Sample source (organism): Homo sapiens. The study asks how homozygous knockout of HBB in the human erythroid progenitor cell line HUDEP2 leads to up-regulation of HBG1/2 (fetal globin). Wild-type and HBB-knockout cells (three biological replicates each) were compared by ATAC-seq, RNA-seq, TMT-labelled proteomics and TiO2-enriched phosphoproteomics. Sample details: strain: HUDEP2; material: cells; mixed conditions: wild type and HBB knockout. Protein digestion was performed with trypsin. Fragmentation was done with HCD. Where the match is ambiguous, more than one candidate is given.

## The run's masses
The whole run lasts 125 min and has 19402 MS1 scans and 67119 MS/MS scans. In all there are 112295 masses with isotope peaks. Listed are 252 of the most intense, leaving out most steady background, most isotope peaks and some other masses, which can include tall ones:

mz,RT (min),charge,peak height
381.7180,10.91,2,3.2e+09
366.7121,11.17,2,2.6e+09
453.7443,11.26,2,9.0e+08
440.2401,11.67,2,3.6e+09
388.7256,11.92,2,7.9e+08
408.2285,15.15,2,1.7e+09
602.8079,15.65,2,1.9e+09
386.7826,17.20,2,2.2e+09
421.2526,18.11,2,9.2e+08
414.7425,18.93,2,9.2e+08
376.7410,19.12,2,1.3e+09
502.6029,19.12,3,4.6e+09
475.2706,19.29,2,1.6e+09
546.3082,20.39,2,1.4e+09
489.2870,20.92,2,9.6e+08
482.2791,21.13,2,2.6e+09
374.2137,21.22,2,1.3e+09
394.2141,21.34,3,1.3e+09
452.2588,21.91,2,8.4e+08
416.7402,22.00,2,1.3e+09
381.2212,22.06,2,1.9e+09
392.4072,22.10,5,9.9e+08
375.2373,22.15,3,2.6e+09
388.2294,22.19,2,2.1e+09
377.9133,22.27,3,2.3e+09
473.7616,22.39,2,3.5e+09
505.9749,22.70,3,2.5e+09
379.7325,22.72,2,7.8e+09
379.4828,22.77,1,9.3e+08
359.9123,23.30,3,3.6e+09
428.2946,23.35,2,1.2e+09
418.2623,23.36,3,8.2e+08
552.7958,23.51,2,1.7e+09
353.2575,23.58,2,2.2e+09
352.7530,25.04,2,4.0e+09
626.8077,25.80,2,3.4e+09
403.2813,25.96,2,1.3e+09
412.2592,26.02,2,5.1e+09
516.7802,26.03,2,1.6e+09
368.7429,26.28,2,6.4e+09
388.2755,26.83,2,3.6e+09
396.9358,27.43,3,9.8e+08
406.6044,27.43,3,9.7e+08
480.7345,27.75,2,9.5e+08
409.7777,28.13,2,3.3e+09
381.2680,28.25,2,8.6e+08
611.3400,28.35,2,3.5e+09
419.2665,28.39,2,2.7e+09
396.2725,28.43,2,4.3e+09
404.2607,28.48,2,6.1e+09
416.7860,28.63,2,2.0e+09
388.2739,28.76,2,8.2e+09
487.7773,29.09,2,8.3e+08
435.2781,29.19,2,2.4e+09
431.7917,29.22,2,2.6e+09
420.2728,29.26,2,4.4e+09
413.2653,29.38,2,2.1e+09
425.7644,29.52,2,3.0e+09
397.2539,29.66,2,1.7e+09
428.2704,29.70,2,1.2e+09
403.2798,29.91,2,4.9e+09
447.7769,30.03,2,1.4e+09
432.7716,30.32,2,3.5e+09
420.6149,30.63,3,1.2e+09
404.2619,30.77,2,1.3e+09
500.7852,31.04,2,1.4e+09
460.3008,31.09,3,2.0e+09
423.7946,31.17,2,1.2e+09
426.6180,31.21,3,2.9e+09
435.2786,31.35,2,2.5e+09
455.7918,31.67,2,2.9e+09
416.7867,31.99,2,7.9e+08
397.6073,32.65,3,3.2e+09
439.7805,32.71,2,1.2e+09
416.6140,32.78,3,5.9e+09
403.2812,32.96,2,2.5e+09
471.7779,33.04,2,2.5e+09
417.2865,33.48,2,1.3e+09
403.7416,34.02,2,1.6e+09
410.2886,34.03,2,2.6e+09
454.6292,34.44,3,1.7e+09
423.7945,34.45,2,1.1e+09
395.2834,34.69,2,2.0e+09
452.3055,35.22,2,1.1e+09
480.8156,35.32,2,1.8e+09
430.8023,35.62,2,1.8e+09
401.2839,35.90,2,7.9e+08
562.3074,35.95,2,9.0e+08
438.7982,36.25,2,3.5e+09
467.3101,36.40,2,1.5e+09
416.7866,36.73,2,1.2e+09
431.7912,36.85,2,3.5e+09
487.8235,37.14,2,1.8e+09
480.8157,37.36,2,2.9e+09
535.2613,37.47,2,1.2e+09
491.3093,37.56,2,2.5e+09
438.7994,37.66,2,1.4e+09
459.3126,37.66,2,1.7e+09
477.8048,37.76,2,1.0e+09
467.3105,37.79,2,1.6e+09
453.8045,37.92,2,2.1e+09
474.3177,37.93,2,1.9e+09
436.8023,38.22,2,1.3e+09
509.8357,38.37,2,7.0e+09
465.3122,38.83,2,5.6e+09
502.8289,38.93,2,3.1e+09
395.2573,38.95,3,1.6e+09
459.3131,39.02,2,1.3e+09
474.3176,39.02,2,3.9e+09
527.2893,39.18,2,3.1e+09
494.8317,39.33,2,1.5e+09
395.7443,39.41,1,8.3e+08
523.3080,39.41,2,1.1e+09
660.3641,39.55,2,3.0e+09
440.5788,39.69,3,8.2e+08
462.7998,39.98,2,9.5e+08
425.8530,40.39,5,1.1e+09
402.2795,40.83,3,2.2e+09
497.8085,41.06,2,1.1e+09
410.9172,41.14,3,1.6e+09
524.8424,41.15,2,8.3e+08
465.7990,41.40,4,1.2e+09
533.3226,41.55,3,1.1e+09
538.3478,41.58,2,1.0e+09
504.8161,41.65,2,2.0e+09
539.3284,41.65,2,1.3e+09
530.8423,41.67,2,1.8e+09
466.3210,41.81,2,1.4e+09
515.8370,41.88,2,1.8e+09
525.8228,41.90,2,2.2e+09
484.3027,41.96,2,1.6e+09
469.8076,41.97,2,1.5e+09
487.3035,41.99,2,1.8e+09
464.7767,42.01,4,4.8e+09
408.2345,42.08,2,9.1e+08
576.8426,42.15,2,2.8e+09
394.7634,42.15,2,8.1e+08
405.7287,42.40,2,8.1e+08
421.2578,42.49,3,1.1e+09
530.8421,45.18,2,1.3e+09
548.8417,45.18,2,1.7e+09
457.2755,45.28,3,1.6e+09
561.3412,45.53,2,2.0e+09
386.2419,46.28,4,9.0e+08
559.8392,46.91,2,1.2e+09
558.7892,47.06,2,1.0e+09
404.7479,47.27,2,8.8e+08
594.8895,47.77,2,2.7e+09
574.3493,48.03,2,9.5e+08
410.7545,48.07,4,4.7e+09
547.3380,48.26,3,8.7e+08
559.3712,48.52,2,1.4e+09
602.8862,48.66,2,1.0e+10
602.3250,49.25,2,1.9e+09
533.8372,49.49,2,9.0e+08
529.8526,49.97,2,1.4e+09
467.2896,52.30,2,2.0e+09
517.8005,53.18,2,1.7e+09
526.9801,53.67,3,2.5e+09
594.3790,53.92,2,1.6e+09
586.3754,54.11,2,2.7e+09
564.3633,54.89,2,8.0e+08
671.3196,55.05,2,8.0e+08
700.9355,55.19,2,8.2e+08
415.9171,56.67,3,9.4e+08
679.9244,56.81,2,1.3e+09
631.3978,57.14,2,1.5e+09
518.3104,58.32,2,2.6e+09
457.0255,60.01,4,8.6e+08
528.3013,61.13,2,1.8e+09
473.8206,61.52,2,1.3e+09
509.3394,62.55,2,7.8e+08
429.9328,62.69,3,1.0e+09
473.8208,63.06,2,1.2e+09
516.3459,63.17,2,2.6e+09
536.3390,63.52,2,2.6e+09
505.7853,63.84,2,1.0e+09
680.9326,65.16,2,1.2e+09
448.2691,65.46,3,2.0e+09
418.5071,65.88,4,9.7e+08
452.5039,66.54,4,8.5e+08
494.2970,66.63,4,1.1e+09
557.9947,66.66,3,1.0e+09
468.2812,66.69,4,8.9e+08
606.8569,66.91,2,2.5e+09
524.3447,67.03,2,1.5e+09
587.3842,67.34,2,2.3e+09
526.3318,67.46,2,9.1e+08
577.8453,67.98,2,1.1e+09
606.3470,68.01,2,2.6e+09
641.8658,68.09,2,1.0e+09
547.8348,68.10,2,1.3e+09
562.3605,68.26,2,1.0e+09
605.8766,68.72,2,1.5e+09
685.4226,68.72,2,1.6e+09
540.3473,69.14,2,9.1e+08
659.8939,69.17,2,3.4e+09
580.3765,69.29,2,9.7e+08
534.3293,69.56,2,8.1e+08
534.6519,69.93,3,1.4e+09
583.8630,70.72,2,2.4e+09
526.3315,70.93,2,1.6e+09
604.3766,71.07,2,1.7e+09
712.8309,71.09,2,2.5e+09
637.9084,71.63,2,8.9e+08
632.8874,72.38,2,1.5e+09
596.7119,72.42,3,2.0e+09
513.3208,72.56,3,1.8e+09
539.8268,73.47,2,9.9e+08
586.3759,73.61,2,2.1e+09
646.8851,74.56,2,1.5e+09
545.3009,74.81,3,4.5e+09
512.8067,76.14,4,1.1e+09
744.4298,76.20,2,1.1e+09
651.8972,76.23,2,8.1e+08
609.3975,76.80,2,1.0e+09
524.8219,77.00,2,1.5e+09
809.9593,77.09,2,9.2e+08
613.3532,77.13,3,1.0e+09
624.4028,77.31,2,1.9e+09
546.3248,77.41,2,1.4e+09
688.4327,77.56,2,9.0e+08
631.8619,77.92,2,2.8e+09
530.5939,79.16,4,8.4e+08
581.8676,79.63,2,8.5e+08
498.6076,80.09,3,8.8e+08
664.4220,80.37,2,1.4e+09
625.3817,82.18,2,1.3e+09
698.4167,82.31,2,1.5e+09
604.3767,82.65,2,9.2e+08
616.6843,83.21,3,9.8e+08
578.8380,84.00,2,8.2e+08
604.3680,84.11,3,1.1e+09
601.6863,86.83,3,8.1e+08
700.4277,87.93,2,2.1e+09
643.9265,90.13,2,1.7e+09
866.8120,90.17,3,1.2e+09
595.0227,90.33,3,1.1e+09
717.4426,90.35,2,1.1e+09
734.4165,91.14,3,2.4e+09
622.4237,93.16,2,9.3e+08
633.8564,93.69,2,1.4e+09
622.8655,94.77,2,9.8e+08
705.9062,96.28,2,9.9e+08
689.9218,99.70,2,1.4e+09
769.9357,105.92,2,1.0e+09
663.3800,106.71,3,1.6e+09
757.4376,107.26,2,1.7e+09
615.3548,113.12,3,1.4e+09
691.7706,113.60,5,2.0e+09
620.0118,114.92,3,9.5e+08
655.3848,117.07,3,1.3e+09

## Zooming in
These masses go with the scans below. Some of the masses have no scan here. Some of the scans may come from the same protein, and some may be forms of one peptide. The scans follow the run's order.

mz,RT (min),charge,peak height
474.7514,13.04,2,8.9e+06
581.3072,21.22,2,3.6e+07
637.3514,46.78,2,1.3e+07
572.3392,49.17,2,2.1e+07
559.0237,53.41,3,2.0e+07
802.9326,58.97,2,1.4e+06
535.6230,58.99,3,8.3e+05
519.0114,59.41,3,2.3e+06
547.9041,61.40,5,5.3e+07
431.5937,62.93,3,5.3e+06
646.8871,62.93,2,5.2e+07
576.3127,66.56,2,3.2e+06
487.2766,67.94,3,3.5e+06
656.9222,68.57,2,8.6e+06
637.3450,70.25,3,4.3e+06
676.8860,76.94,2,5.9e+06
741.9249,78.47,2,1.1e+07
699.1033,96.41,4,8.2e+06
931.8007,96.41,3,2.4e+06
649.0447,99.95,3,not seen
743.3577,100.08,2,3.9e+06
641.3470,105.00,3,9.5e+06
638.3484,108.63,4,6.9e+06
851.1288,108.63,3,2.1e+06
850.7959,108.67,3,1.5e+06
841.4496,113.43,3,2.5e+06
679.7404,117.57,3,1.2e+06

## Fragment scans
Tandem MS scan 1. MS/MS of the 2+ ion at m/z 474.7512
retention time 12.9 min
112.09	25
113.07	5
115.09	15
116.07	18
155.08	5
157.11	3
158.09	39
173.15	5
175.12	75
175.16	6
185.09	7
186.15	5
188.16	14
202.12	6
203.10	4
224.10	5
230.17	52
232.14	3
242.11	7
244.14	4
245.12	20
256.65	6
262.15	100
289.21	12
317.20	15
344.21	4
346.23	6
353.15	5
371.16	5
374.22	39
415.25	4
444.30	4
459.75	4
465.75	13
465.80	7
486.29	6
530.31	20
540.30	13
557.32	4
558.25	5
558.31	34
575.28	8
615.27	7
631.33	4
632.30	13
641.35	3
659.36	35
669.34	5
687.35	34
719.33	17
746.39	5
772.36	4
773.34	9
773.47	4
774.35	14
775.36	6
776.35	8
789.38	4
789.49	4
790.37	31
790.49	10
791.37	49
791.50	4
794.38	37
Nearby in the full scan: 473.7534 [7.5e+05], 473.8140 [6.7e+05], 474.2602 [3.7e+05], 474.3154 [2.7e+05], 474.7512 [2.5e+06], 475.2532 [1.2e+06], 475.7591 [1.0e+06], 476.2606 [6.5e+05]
Leading candidate: (+229.16)-SGSPESR (35%); or (+229.16)-SGPSESR (20%)
Fragment matches for the leading candidate:
  112.09 imm R-NH3
  157.11 y_1-H2O
  158.09 y_1-NH3
  175.12 y_1
  185.09 int SP
  224.10 int GSP-H2O
  230.17 tag ion
  242.11 int GSP
  244.14 y_2-H2O
  245.12 y_2-NH3
  262.15 y_2
  289.21 a_1
  317.20 b_1
  346.23 a_2
  371.16 int GSPE
  374.22 b_2
  465.75 parent-H2O²⁺
  530.31 a_4
  540.30 b_4-H2O
  558.25 y_5-NH3
  558.31 b_4
  575.28 y_5
  615.27 y_6-NH3
  632.30 y_6
  659.36 a_5
  669.34 b_5-H2O
  687.35 b_5

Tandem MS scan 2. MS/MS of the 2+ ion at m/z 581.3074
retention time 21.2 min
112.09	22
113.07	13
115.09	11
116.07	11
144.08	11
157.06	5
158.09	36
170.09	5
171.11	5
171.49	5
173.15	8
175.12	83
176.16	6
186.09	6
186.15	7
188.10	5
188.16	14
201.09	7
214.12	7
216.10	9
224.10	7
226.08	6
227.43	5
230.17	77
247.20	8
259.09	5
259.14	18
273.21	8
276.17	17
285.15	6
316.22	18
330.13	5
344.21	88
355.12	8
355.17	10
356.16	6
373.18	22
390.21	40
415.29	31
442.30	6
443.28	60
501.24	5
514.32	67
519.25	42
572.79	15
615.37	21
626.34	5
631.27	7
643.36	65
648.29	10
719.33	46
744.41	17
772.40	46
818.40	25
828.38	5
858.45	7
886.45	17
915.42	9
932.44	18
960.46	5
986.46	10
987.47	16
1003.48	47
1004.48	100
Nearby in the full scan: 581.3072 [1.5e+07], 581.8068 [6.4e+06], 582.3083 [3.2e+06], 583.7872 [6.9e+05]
Leading candidate: (+229.16)-NVAEENTR (99%)
Fragment matches:
  112.09 imm R-NH3
  158.09 y_1-NH3
  171.11 int VA
  175.12 y_1
  188.10 int NT-CO
  201.09 int AE
  216.10 int NT
  230.17 tag ion
  259.09 int EE
  259.14 y_2-NH3
  276.17 y_2
  316.22 a_1
  330.13 int AEE
  344.21 b_1
  373.18 y_3-NH3
  390.21 y_3
  415.29 a_2
  443.28 b_2
  501.24 y_4-H2O
  514.32 b_3
  519.25 y_4
  572.79 parent-NH3²⁺
  615.37 a_4
  626.34 b_4-NH3
  631.27 y_5-NH3
  643.36 b_4
  648.29 y_5
  719.33 y_6
  744.41 a_5
  772.40 b_5
  818.40 y_7
  858.45 a_6
  886.45 b_6

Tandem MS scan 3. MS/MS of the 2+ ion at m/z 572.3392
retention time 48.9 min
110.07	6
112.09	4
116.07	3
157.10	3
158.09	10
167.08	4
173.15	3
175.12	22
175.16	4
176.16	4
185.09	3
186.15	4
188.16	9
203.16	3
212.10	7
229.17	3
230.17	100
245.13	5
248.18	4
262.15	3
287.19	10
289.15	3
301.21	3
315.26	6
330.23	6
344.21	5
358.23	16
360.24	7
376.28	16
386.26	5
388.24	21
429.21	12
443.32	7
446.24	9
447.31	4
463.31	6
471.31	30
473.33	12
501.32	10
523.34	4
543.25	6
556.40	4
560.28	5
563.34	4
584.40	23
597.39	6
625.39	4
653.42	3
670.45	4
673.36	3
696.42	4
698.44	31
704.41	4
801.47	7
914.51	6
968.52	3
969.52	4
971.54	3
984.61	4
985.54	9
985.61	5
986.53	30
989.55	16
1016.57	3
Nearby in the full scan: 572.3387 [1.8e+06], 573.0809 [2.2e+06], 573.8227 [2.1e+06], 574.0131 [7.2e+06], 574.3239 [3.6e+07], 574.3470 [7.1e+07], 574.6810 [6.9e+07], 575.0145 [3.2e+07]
Leading candidate: (+229.16)-GALLNPSSR (99%)
Fragment matches:
  112.09 imm R-NH3
  158.09 y_1-NH3
  175.12 y_1
  230.17 tag ion
  245.13 y_2-NH3
  262.15 y_2
  287.19 b_1
  330.23 a_2
  358.23 b_2
  429.21 y_4-NH3
  443.32 a_3
  446.24 y_4
  471.31 b_3
  543.25 y_5-NH3
  556.40 a_4
  560.28 y_5
  563.34 parent-H2O²⁺
  584.40 b_4
  670.45 a_5
  673.36 y_6
  698.44 b_5

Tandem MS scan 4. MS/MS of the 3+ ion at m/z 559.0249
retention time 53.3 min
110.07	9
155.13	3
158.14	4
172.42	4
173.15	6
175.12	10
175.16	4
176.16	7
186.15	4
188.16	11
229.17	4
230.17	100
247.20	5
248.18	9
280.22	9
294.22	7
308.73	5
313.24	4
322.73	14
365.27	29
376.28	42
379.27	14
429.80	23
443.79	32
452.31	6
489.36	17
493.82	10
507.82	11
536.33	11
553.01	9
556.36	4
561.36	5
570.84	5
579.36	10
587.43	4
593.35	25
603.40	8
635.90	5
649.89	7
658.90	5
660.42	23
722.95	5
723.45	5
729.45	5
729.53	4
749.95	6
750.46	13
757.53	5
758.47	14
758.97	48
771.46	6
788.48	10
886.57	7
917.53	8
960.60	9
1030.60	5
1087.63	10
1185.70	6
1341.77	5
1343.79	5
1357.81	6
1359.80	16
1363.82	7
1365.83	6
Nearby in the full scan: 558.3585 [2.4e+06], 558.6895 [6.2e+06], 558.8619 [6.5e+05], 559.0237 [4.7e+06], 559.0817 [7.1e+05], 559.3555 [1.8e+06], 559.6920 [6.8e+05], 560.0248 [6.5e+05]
Leading candidate: (+229.16)-K(+229.16)GLEQGNLK(+229.16) at M+1 (99%)
Fragment matches:
  230.17 tag ion
  294.22 b_1²⁺
  322.73 b_2²⁺
  376.28 y_1
  379.27 b_3²⁺
  443.79 b_4²⁺
  489.36 y_2
  507.82 b_5²⁺
  536.33 b_6²⁺
  553.01 parent-NH3³⁺
  587.43 b_1
  593.35 b_7²⁺
  603.40 y_3
  649.89 b_8²⁺
  660.42 y_4
  729.53 a_3
  757.53 b_3
  771.46 y_5-NH3
  788.48 y_5
  886.57 b_4
  917.53 y_6
  1087.63 y_8
  1185.70 b_7

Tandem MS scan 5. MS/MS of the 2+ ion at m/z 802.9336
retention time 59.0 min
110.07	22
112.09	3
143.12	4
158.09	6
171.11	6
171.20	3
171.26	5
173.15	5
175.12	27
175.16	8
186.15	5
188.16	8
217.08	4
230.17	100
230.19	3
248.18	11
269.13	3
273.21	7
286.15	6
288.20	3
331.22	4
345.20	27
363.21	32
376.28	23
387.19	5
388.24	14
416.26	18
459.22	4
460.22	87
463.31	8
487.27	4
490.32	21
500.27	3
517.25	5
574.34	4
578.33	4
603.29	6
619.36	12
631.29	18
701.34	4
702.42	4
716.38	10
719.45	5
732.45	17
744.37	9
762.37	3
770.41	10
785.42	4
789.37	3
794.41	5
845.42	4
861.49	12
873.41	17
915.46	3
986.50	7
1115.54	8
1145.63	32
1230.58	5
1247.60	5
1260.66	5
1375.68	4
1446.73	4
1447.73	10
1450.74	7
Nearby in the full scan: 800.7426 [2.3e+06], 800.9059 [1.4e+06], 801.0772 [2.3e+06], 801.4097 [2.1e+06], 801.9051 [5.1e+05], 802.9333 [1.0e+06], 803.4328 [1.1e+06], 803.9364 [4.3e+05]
Leading candidate: (+229.16)-DN(+0.98)GNIELENK(+229.16) (99%)
Fragment matches:
  230.17 tag ion
  345.20 b_1
  376.28 y_1
  460.22 b_2
  490.32 y_2
  517.25 b_3
  603.29 a_4
  619.36 y_3
  631.29 b_4
  716.38 a_5
  732.45 y_4
  744.37 b_5
  794.41 parent-NH3²⁺
  845.42 a_6
  861.49 y_5
  873.41 b_6
  986.50 b_7
  1115.54 b_8
  1145.63 y_8
  1260.66 y_9

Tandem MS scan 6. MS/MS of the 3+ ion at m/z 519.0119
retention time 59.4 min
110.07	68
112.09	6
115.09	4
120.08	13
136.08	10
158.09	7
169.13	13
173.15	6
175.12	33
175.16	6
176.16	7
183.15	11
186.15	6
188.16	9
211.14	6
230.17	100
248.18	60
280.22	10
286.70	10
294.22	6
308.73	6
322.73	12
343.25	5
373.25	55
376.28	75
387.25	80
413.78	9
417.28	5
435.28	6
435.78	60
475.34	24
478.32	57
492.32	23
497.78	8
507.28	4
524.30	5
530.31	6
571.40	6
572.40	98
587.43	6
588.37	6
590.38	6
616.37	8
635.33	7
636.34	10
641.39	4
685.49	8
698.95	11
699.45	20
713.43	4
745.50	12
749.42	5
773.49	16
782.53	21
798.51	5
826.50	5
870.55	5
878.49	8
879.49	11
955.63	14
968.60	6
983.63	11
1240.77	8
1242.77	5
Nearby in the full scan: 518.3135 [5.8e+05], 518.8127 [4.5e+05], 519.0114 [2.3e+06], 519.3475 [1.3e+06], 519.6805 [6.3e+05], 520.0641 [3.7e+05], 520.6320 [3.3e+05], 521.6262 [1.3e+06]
Leading candidate: (+229.16)-K(+229.16)GEPLPVK(+229.16) (99%)
Fragment matches:
  183.15 int PL-CO
  211.14 int PL
  230.17 tag ion
  286.70 y_3²⁺
  294.22 b_1²⁺
  322.73 b_2²⁺
  376.28 y_1
  387.25 b_3²⁺
  435.78 b_4²⁺
  475.34 y_2
  492.32 b_5²⁺
  572.40 y_3
  587.43 b_1
  590.38 b_7²⁺
  745.50 a_3
  773.49 b_3
  782.53 y_5
  870.55 b_4
  955.63 a_5
  968.60 y_7
  983.63 b_5

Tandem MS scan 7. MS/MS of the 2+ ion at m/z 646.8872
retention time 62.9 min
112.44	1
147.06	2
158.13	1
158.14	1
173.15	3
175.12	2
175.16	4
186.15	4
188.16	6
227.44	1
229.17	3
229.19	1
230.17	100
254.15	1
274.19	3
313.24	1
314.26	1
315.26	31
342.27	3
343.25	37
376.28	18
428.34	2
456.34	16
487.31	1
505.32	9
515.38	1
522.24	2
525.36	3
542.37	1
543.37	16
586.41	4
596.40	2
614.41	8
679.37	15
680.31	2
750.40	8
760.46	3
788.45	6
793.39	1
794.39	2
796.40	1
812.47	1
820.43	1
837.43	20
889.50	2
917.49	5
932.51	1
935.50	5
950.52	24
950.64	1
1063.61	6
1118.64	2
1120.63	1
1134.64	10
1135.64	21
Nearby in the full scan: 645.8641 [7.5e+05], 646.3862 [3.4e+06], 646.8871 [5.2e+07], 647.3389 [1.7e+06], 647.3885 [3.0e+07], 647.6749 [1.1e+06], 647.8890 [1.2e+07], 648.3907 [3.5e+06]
Leading candidate: [+229.1629]-ILSAC[+71.0371]EK[+229.1629] (90%)
Fragment matches:
  230.17 tag ion
  315.26 a_1
  343.25 b_1
  376.28 y_1
  428.34 a_2
  456.34 b_2
  487.31 y_2-H2O
  505.32 y_2
  515.38 a_3
  525.36 b_3-H2O
  543.37 b_3
  586.41 a_4
  596.40 b_4-H2O
  614.41 b_4
  679.37 y_3
  750.40 y_4
  760.46 a_5
  788.45 b_5
  837.43 y_5
  889.50 a_6
  917.49 b_6
  932.51 y_6-H2O
  950.52 y_6

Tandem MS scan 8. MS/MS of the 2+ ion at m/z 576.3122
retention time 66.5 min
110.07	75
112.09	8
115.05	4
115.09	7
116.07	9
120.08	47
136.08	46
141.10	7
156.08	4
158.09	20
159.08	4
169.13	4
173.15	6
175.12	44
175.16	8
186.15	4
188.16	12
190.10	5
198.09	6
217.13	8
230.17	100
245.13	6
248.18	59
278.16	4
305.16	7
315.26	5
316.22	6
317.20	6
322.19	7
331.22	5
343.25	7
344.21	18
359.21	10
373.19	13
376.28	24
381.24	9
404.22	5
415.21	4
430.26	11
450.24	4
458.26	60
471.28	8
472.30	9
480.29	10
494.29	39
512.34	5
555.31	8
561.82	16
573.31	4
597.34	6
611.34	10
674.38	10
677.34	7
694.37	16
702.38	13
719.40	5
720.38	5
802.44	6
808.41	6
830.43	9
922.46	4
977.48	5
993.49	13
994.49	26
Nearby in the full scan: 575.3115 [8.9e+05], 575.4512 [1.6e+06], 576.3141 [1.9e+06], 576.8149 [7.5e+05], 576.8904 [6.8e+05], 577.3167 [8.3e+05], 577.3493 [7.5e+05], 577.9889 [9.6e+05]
Leading candidate: (+229.16)-NNPFQFR (99%)
Fragment matches:
  112.09 imm R-NH3
  120.08 imm F
  158.09 y_1-NH3
  175.12 y_1
  230.17 tag ion
  305.16 y_2-NH3
  316.22 a_1
  322.19 y_2
  344.21 b_1
  373.19 int PFQ
  430.26 a_2
  450.24 y_3
  458.26 b_2
  555.31 b_3
  674.38 a_4
  677.34 y_5-NH3
  694.37 y_5
  702.38 b_4
  802.44 a_5
  808.41 y_6
  830.43 b_5

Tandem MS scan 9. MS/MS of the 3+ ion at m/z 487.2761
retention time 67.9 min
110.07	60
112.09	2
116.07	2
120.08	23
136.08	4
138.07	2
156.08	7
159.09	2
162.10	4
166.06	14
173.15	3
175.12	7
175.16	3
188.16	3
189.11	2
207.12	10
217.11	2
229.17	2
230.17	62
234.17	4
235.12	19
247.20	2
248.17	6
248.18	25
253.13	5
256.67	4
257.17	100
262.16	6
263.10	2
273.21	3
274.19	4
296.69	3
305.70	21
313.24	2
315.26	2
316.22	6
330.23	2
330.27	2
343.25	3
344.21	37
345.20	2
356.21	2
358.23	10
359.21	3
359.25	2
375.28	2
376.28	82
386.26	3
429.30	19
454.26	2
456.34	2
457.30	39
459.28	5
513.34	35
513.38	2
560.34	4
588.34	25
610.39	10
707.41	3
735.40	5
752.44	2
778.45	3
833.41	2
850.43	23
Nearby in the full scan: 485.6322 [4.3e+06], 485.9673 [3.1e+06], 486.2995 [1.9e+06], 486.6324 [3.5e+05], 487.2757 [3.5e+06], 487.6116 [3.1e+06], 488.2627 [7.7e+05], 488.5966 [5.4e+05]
Leading candidate: (+229.16)-NIMFDPHK(+229.16) (99%)
Fragment matches:
  110.07 imm H
  120.08 imm F
  207.12 int PH-CO
  230.17 tag ion
  235.12 int PH
  257.17 y_2²⁺
  263.10 int FD
  305.70 y_3²⁺
  316.22 a_1
  344.21 b_1
  359.25 y_1-NH3
  376.28 y_1
  429.30 a_2
  457.30 b_2
  513.34 y_2
  560.34 a_3
  588.34 b_3
  610.39 y_3
  707.41 a_4
  735.40 b_4
  833.41 b_5-NH3
  850.43 b_5

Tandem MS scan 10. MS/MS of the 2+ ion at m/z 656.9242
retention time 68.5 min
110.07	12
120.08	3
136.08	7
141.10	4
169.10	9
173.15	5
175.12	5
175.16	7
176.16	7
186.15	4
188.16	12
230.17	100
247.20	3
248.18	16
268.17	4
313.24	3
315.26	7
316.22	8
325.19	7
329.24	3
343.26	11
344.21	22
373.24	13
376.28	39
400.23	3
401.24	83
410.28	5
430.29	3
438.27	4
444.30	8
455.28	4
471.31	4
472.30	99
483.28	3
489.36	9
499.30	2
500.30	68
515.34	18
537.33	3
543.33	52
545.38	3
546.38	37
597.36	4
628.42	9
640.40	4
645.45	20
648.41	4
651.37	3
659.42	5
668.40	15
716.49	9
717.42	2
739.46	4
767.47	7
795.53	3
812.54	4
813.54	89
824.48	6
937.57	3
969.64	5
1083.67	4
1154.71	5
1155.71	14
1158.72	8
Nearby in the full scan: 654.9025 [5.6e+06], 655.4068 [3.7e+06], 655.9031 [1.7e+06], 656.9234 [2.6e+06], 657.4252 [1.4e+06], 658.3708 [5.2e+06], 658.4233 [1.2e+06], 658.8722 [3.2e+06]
Leading candidate: (+229.16)-NGVPAVGLK(+229.16) (99%)
Fragment matches:
  141.10 int PA-CO
  169.10 int PA
  230.17 tag ion
  268.17 int VPA
  316.22 a_1
  325.19 int GVPA
  344.21 b_1
  373.24 a_2
  376.28 y_1
  401.24 b_2
  438.27 int PAVGL
  472.30 a_3
  483.28 b_3-NH3
  489.36 y_2
  500.30 b_3
  546.38 y_3
  597.36 b_4
  628.42 y_4-NH3
  640.40 a_5
  645.45 y_4
  648.41 parent-NH3²⁺
  651.37 b_5-NH3
  668.40 b_5
  716.49 y_5
  739.46 a_6
  767.47 b_6
  813.54 y_6
  824.48 b_7
  937.57 b_8
  969.64 y_8

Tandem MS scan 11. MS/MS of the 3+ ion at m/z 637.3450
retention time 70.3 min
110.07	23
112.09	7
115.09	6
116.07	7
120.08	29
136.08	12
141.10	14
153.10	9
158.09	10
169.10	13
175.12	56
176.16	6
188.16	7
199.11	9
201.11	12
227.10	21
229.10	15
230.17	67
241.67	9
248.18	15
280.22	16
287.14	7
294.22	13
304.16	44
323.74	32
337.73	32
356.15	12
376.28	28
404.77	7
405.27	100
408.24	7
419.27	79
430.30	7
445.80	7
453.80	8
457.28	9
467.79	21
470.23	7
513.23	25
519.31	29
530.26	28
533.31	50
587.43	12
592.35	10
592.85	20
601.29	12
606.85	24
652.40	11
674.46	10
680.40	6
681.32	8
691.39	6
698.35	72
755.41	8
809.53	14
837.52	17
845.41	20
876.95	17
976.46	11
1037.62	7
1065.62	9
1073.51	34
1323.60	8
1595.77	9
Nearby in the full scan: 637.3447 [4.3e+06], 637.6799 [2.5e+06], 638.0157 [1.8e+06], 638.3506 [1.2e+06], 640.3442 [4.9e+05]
Leading candidate: (+229.16)-K(+229.16)SYPMFPAPEER (99%)
Fragment matches:
  112.09 imm R-NH3
  120.08 imm F
  136.08 imm Y
  141.10 int PA-CO
  158.09 y_1-NH3
  169.10 int PA
  175.12 y_1
  199.11 int PE-CO
  201.11 int PM-CO
  227.10 int PE
  229.10 int PM
  230.17 tag ion
  287.14 y_2-NH3
  294.22 b_1²⁺
  304.16 y_2
  337.73 b_2²⁺
  356.15 int PEE
  419.27 b_3²⁺
  467.79 b_4²⁺
  513.23 y_4-NH3
  530.26 y_4
  533.31 b_5²⁺
  587.43 b_1
  601.29 y_5
  606.85 b_6²⁺
  674.46 b_2
  681.32 y_6-NH3
  698.35 y_6
  809.53 a_3
  837.52 b_3
  845.41 y_7
  976.46 y_8
  1037.62 a_5
  1065.62 b_5
  1073.51 y_9
  1323.60 y_11

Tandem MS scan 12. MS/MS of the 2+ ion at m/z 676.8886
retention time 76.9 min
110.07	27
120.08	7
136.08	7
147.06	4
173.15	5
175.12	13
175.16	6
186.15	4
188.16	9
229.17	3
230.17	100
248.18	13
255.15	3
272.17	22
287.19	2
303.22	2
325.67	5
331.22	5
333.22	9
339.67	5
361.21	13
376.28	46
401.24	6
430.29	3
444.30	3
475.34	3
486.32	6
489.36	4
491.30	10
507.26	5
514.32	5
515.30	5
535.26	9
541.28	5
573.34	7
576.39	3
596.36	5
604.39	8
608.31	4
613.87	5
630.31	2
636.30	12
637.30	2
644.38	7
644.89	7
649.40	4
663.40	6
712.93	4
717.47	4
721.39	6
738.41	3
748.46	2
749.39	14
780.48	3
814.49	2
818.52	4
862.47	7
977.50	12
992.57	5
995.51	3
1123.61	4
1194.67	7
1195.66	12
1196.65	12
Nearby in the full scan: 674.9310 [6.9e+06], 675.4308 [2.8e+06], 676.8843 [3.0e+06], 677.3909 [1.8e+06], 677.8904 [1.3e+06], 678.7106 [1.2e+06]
Leading candidate: [+229.1629]-MC[+71.0371]TLIDK[+229.1629] (90%)
Fragment matches:
  230.17 tag ion
  333.22 a_1
  361.21 b_1
  376.28 y_1
  491.30 y_2
  507.26 a_2
  535.26 b_2
  604.39 y_3
  608.31 a_3
  636.30 b_3
  717.47 y_4
  721.39 a_4
  749.39 b_4
  818.52 y_5
  862.47 b_5
  977.50 b_6
  992.57 y_6

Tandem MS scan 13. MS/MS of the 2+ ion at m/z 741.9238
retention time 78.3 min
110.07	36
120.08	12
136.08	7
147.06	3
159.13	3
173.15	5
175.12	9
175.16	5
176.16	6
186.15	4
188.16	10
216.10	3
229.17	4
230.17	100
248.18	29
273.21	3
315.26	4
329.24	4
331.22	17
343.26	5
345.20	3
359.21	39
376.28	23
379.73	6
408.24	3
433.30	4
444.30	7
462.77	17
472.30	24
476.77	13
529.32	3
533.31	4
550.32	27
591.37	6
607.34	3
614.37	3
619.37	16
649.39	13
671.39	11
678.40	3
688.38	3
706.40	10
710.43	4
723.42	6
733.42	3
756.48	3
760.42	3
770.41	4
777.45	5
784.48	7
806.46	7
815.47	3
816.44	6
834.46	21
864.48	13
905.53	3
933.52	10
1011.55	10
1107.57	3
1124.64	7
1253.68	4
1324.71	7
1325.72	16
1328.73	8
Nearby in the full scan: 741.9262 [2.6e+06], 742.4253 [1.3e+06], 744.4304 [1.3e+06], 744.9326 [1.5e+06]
Leading candidate: [+229.1629]-ELFSQVC[+71.0371]K[+229.1629] (90%)
Fragment matches:
  120.08 imm F
  216.10 int SQ
  230.17 tag ion
  331.22 a_1
  359.21 b_1
  376.28 y_1
  444.30 a_2
  472.30 b_2
  550.32 y_2
  591.37 a_3
  619.37 b_3
  649.39 y_3
  678.40 a_4
  688.38 b_4-H2O
  706.40 b_4
  733.42 parent-NH3²⁺
  760.42 y_4-NH3
  777.45 y_4
  806.46 a_5
  816.44 b_5-H2O
  834.46 b_5
  864.48 y_5
  905.53 a_6
  933.52 b_6
  1011.55 y_6
  1107.57 b_7
  1124.64 y_7

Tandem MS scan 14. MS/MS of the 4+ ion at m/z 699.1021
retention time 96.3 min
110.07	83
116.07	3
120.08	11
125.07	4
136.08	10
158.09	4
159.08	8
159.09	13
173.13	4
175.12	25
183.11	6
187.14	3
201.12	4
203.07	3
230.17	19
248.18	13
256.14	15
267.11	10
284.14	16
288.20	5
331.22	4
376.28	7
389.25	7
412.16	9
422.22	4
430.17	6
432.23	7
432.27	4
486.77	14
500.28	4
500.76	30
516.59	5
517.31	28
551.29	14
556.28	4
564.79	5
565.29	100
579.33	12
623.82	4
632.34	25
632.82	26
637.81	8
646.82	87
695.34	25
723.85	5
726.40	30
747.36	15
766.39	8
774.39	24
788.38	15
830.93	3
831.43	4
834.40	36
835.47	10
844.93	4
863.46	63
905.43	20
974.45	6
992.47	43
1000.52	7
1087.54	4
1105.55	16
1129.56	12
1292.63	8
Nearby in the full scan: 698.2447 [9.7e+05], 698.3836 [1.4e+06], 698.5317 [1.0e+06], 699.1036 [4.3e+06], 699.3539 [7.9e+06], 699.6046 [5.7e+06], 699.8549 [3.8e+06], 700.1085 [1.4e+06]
Leading candidate: (+229.16)-TTFFHHEYPWILSASDDQTIR (99%)
Fragment matches:
  110.07 imm H
  120.08 imm F
  136.08 imm Y
  158.09 y_1-NH3
  159.08 int SA
  159.09 imm W
  173.13 int LS-CO
  175.12 y_1
  183.11 int LS-H2O
  201.12 int LS
  203.07 int SD
  230.17 tag ion
  256.14 int PW-CO
  267.11 int HE
  284.14 int PW
  288.20 y_2
  331.22 b_1
  389.25 y_3
  412.16 int HEY-H2O
  430.17 int HEY
  432.23 b_5²⁺
  432.27 b_2
  500.28 y_4-NH3
  500.76 b_6²⁺
  517.31 y_4
  556.28 b_7-H2O²⁺
  565.29 b_7²⁺
  579.33 b_3
  632.34 y_5
  637.81 b_8-H2O²⁺
  646.82 b_8²⁺
  695.34 b_9²⁺
  726.40 b_4
  747.36 y_6
  788.38 b_10²⁺
  834.40 y_7
  835.47 a_5
  844.93 b_11²⁺
  863.46 b_5
  905.43 y_8
  974.45 y_9-H2O
  992.47 y_9
  1000.52 b_6
  1087.54 y_10-H2O
  1105.55 y_10
  1129.56 b_7
  1292.63 b_8

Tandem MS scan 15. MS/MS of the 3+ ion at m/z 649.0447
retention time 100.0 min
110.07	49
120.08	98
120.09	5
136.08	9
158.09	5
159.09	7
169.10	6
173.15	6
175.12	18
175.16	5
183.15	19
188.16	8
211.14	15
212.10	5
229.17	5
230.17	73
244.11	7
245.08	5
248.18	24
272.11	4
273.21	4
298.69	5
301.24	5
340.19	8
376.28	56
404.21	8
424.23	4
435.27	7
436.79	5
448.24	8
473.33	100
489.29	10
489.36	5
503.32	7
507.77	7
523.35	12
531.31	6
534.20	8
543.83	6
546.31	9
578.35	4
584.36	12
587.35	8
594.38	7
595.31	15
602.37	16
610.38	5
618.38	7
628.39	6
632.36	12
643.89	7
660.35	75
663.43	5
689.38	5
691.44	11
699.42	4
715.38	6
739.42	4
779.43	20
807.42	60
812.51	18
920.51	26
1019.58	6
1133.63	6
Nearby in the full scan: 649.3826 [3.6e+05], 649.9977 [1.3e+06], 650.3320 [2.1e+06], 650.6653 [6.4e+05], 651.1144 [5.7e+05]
Leading candidate: (+229.16)-STAGNFLVNPLEPK(+229.16) (99%)
Fragment matches:
  120.08 imm F
  183.15 int PL-CO
  211.14 int PL
  212.10 int NP
  230.17 tag ion
  340.19 int PLE
  376.28 y_1
  473.33 y_2
  489.29 b_3
  546.31 b_4
  584.36 y_3-H2O
  602.37 y_3
  632.36 a_5
  660.35 b_5
  779.43 a_6
  807.42 b_6
  812.51 y_5
  920.51 b_7
  1019.58 b_8
  1133.63 b_9

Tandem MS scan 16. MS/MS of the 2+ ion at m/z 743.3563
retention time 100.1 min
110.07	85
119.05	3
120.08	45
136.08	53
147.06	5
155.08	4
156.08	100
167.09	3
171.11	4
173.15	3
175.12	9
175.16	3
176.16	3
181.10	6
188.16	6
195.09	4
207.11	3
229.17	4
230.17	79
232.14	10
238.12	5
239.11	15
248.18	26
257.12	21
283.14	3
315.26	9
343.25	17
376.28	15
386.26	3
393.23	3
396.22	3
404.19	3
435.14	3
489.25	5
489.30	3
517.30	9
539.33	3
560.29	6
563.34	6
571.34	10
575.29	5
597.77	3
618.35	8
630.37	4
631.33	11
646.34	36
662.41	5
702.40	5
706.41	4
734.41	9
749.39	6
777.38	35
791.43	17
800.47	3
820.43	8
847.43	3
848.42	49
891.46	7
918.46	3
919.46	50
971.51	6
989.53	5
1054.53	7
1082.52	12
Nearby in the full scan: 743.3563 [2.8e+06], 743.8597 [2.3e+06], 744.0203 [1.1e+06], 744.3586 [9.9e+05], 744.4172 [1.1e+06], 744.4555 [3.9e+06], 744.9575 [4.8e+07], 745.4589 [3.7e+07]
Leading candidate: [+229.1629]-IC[+71.0371]EMAAYFTH (90%)
Fragment matches:
  110.07 imm H
  120.08 imm F
  136.08 imm Y
  156.08 y_1
  230.17 tag ion
  239.11 y_2-H2O
  257.12 y_2
  315.26 a_1
  343.25 b_1
  404.19 y_3
  435.14 int C[+71.0371]EM
  517.30 b_2
  618.35 a_3
  646.34 b_3
  749.39 a_4
  777.38 b_4
  820.43 a_5
  848.42 b_5
  891.46 a_6
  919.46 b_6
  1054.53 a_7
  1082.52 b_7

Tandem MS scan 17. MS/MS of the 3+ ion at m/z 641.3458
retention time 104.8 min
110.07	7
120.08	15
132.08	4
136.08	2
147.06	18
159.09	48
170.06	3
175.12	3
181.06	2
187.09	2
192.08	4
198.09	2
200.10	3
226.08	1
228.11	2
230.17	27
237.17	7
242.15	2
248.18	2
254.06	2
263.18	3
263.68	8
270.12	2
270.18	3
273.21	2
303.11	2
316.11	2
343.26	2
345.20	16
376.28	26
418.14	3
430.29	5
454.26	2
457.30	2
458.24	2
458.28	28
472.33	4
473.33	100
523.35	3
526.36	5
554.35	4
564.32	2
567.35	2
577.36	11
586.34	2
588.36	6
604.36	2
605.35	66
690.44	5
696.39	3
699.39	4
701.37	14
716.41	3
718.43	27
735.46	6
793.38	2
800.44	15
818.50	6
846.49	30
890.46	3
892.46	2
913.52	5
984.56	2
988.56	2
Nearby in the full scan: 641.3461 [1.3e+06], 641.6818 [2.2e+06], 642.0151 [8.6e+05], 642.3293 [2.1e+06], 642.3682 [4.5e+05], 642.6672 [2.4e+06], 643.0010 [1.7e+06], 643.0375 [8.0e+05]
Leading candidate: [+229.1629]-DLFIQWC[+71.0371]QDPK[+229.1629] (90%)
Fragment matches:
  120.08 imm F
  159.09 imm W
  230.17 tag ion
  237.17 y_2²⁺
  242.15 int IQ
  303.11 int C[+71.0371]Q
  345.20 b_1
  376.28 y_1
  418.14 int C[+71.0371]QD
  430.29 a_2
  458.28 b_2
  473.33 y_2
  577.36 a_3
  588.36 y_3
  605.35 b_3
  690.44 a_4
  699.39 y_4-NH3
  716.41 y_4
  718.43 b_4
  818.50 a_5
  846.49 b_5
  890.46 y_5

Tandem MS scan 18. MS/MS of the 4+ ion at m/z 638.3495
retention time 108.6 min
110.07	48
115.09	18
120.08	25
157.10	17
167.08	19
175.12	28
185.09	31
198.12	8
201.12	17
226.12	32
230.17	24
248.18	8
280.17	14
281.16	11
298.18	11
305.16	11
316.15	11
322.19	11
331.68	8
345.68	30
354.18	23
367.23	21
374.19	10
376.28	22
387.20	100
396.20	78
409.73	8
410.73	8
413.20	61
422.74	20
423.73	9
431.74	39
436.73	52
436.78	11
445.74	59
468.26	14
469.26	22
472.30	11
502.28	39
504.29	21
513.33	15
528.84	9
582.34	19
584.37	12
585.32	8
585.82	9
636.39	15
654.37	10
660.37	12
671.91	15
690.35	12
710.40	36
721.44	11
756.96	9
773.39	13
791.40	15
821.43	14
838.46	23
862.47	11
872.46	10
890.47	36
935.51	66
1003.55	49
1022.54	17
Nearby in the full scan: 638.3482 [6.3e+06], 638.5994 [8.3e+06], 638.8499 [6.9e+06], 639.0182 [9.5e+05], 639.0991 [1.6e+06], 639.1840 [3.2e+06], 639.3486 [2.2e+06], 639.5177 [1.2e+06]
Leading candidate: (+229.16)-HHGETVLPSLDLSPQQIFFR (99%)
Fragment matches:
  110.07 imm H
  120.08 imm F
  157.10 int PS-CO
  167.08 int PS-H2O
  175.12 y_1
  185.09 int PS
  198.12 int PQ-CO
  201.12 int TV
  226.12 int PQ
  230.17 tag ion
  280.17 int LPS-H2O
  281.16 b_3²⁺
  298.18 int LPS
  305.16 y_2-NH3
  316.15 int SLD
  322.19 y_2
  345.68 b_4²⁺
  354.18 int PQQ
  367.23 b_1
  387.20 b_5-H2O²⁺
  396.20 b_5²⁺
  413.20 int PSLD
  436.73 b_6-H2O²⁺
  445.74 b_6²⁺
  468.26 y_7²⁺
  469.26 y_3
  502.28 b_7²⁺
  504.29 b_2
  582.34 y_4
  585.32 b_9-H2O²⁺
  585.82 b_9-H2O²⁺+i
  690.35 b_4
  710.40 y_5
  773.39 b_5-H2O
  791.40 b_5
  821.43 y_6-NH3
  838.46 y_6
  862.47 a_6
  872.46 b_6-H2O
  890.47 b_6
  935.51 y_7
  1003.55 b_7
  1022.54 y_8

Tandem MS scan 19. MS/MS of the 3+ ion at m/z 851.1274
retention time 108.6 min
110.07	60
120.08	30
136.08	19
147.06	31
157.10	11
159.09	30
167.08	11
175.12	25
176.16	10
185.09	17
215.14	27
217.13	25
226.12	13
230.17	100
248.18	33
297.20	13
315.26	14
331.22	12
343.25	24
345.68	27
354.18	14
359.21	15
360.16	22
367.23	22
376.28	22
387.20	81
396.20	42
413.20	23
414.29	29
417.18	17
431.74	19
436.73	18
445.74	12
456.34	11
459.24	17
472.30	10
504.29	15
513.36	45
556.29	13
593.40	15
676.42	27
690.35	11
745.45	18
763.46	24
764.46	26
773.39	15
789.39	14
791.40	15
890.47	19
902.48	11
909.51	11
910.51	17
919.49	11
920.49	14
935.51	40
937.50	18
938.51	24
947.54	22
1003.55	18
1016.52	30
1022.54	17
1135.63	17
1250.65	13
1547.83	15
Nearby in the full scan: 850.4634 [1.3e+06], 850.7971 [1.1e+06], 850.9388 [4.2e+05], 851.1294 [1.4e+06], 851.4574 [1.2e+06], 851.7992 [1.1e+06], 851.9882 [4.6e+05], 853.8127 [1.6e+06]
Leading candidate: (+229.16)-HHGETVLPSLDLSPQQIFFR at M+1 (99%)
Fragment matches:
  110.07 imm H
  120.08 imm F
  175.12 y_1
  230.17 tag ion
  345.68 b_4²⁺
  354.18 int PQQ
  367.23 b_1
  387.20 b_5-H2O²⁺
  396.20 b_5²⁺
  413.20 int PSLD
  436.73 b_6-H2O²⁺
  445.74 b_6²⁺
  504.29 b_2
  690.35 b_4
  773.39 b_5-H2O
  791.40 b_5
  890.47 b_6
  935.51 y_7
  1003.55 b_7
  1022.54 y_8
  1135.63 y_9
  1250.65 y_10
  1547.83 y_13

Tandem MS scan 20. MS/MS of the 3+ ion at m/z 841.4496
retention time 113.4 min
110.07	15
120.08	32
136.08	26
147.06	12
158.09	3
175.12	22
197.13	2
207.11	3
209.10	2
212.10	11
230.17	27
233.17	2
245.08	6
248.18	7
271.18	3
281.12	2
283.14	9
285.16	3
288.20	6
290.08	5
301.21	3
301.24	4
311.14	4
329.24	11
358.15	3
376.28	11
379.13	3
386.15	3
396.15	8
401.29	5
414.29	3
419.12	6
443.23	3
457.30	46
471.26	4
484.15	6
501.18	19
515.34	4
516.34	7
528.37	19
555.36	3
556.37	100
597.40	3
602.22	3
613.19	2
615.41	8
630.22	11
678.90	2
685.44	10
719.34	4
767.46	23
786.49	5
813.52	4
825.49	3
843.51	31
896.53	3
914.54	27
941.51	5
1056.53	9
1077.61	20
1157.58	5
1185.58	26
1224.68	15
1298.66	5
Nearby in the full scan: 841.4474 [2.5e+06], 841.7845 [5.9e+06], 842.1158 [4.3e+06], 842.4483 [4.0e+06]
Leading candidate: [+229.1629]-VQVPNC[+71.0371]DEIFYAGTGNLLLR (90%)
Fragment matches:
  120.08 imm F
  136.08 imm Y
  158.09 y_1-NH3
  175.12 y_1
  197.13 int VP
  212.10 int PN
  230.17 tag ion
  245.08 int DE
  271.18 y_2-NH3
  283.14 int FY-CO
  285.16 int GNL
  288.20 y_2
  290.08 int C[+71.0371]D
  301.24 a_1
  311.14 int FY
  329.24 b_1
  386.15 int PNC[+71.0371]
  401.29 y_3
  419.12 int C[+71.0371]DE
  457.30 b_2
  501.18 int PNC[+71.0371]D
  528.37 a_3
  556.37 b_3
  630.22 int PNC[+71.0371]DE
  685.44 y_6
  767.46 b_5
  786.49 y_7
  825.49 y_8-H2O
  843.51 y_8
  896.53 y_9-H2O
  914.54 y_9
  941.51 b_6
  1056.53 b_7
  1077.61 y_10
  1157.58 a_8
  1185.58 b_8
  1224.68 y_11
  1298.66 b_9

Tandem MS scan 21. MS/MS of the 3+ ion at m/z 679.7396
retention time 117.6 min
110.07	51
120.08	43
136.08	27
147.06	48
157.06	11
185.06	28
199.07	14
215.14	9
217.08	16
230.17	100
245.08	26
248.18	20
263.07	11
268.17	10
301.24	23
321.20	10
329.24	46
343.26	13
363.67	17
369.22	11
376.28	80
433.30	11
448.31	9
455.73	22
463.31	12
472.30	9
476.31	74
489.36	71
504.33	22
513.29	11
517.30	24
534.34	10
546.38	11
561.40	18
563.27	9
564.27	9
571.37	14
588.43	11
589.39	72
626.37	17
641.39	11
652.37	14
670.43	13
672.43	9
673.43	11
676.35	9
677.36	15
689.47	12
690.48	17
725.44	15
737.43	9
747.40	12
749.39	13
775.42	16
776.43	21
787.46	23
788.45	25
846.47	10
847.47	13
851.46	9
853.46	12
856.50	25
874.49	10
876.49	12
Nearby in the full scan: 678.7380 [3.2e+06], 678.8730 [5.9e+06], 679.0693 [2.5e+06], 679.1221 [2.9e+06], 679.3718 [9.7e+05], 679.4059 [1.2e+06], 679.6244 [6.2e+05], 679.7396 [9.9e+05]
Leading candidate: (+229.16)-DEDHIALIIELLGK(+229.16) (30%)
Fragment matches:
  110.07 imm H
  230.17 tag ion
  363.67 b_4²⁺
  376.28 y_1
  433.30 y_2
  455.73 b_6²⁺
  546.38 y_3

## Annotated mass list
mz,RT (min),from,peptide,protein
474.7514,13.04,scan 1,(+229.16)-SGSPESR (only a guess),"NCOA7 (or a close relative), if the peptide is right"
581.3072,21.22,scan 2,(+229.16)-NVAEENTR,USP16
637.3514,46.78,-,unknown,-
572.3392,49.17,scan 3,(+229.16)-GALLNPSSR,KEL
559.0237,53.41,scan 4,(+229.16)-K(+229.16)GLEQGNLK(+229.16) at M+1,USP16
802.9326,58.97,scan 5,(+229.16)-DN(+0.98)GNIELENK(+229.16),USP16
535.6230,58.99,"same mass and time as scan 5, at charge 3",(+229.16)-DN(+0.98)GNIELENK(+229.16),USP16
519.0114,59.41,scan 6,(+229.16)-K(+229.16)GEPLPVK(+229.16),NCOA7
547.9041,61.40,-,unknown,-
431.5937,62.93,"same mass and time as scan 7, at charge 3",[+229.1629]-ILSAC[+71.0371]EK[+229.1629],COPA
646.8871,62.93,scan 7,[+229.1629]-ILSAC[+71.0371]EK[+229.1629],COPA
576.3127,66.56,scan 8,(+229.16)-NNPFQFR,CPSF2
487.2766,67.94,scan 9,(+229.16)-NIMFDPHK(+229.16),NCOA7 (or a close relative)
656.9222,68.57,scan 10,(+229.16)-NGVPAVGLK(+229.16),COPA
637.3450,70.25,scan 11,(+229.16)-K(+229.16)SYPMFPAPEER,CPSF2
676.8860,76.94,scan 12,[+229.1629]-MC[+71.0371]TLIDK[+229.1629],COPA
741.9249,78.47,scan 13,[+229.1629]-ELFSQVC[+71.0371]K[+229.1629],USP16
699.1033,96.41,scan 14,(+229.16)-TTFFHHEYPWILSASDDQTIR,COPA
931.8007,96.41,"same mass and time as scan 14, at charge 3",(+229.16)-TTFFHHEYPWILSASDDQTIR,COPA
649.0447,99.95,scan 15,(+229.16)-STAGNFLVNPLEPK(+229.16),SRPK1
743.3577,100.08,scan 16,[+229.1629]-IC[+71.0371]EMAAYFTH,COPA
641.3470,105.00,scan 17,[+229.1629]-DLFIQWC[+71.0371]QDPK[+229.1629],CPSF2
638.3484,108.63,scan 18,(+229.16)-HHGETVLPSLDLSPQQIFFR,KEL
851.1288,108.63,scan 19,(+229.16)-HHGETVLPSLDLSPQQIFFR at M+1,KEL
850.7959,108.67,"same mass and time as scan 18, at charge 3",(+229.16)-HHGETVLPSLDLSPQQIFFR,KEL
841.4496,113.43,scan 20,[+229.1629]-VQVPNC[+71.0371]DEIFYAGTGNLLLR,COPA
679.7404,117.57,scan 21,(+229.16)-DEDHIALIIELLGK(+229.16) (only a guess),"SRPK1, if the peptide is right"

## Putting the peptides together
- Scans 2, 4, 5 and 13: 4 peptides of Ubiquitin carboxyl-terminal hydrolase 16 (USP16, Q9Y5T5). These scans cover residues 29-37, 153-162, 280-287 and 732-739 of its 823 residues.
- Scans 3, 18 and 19: 2 peptides of Kell blood group glycoprotein (KEL, P23276). These scans cover residues 656-675 and 720-728 of its 732 residues.
- Scans 6 and 9: 2 peptides of Nuclear receptor coactivator 7 (NCOA7, Q8NI08). These scans cover residues 246-253 and 585-592 of its 942 residues. 1 of the peptides could also come from a close relative. Scan 1 may belong here too.
- Scans 7, 10, 12, 14, 16 and 20: 6 peptides of Coatomer subunit alpha (COPA, P53621). These scans cover residues 40-46, 98-118, 448-467, 994-1002, 1084-1093 and 1144-1150 of its 1224 residues.
- Scans 8, 11 and 17: 3 peptides of Cleavage and polyadenylation specificity factor subunit 2 (CPSF2, Q9P2I0). These scans cover residues 300-306, 340-350 and 459-470 of its 782 residues.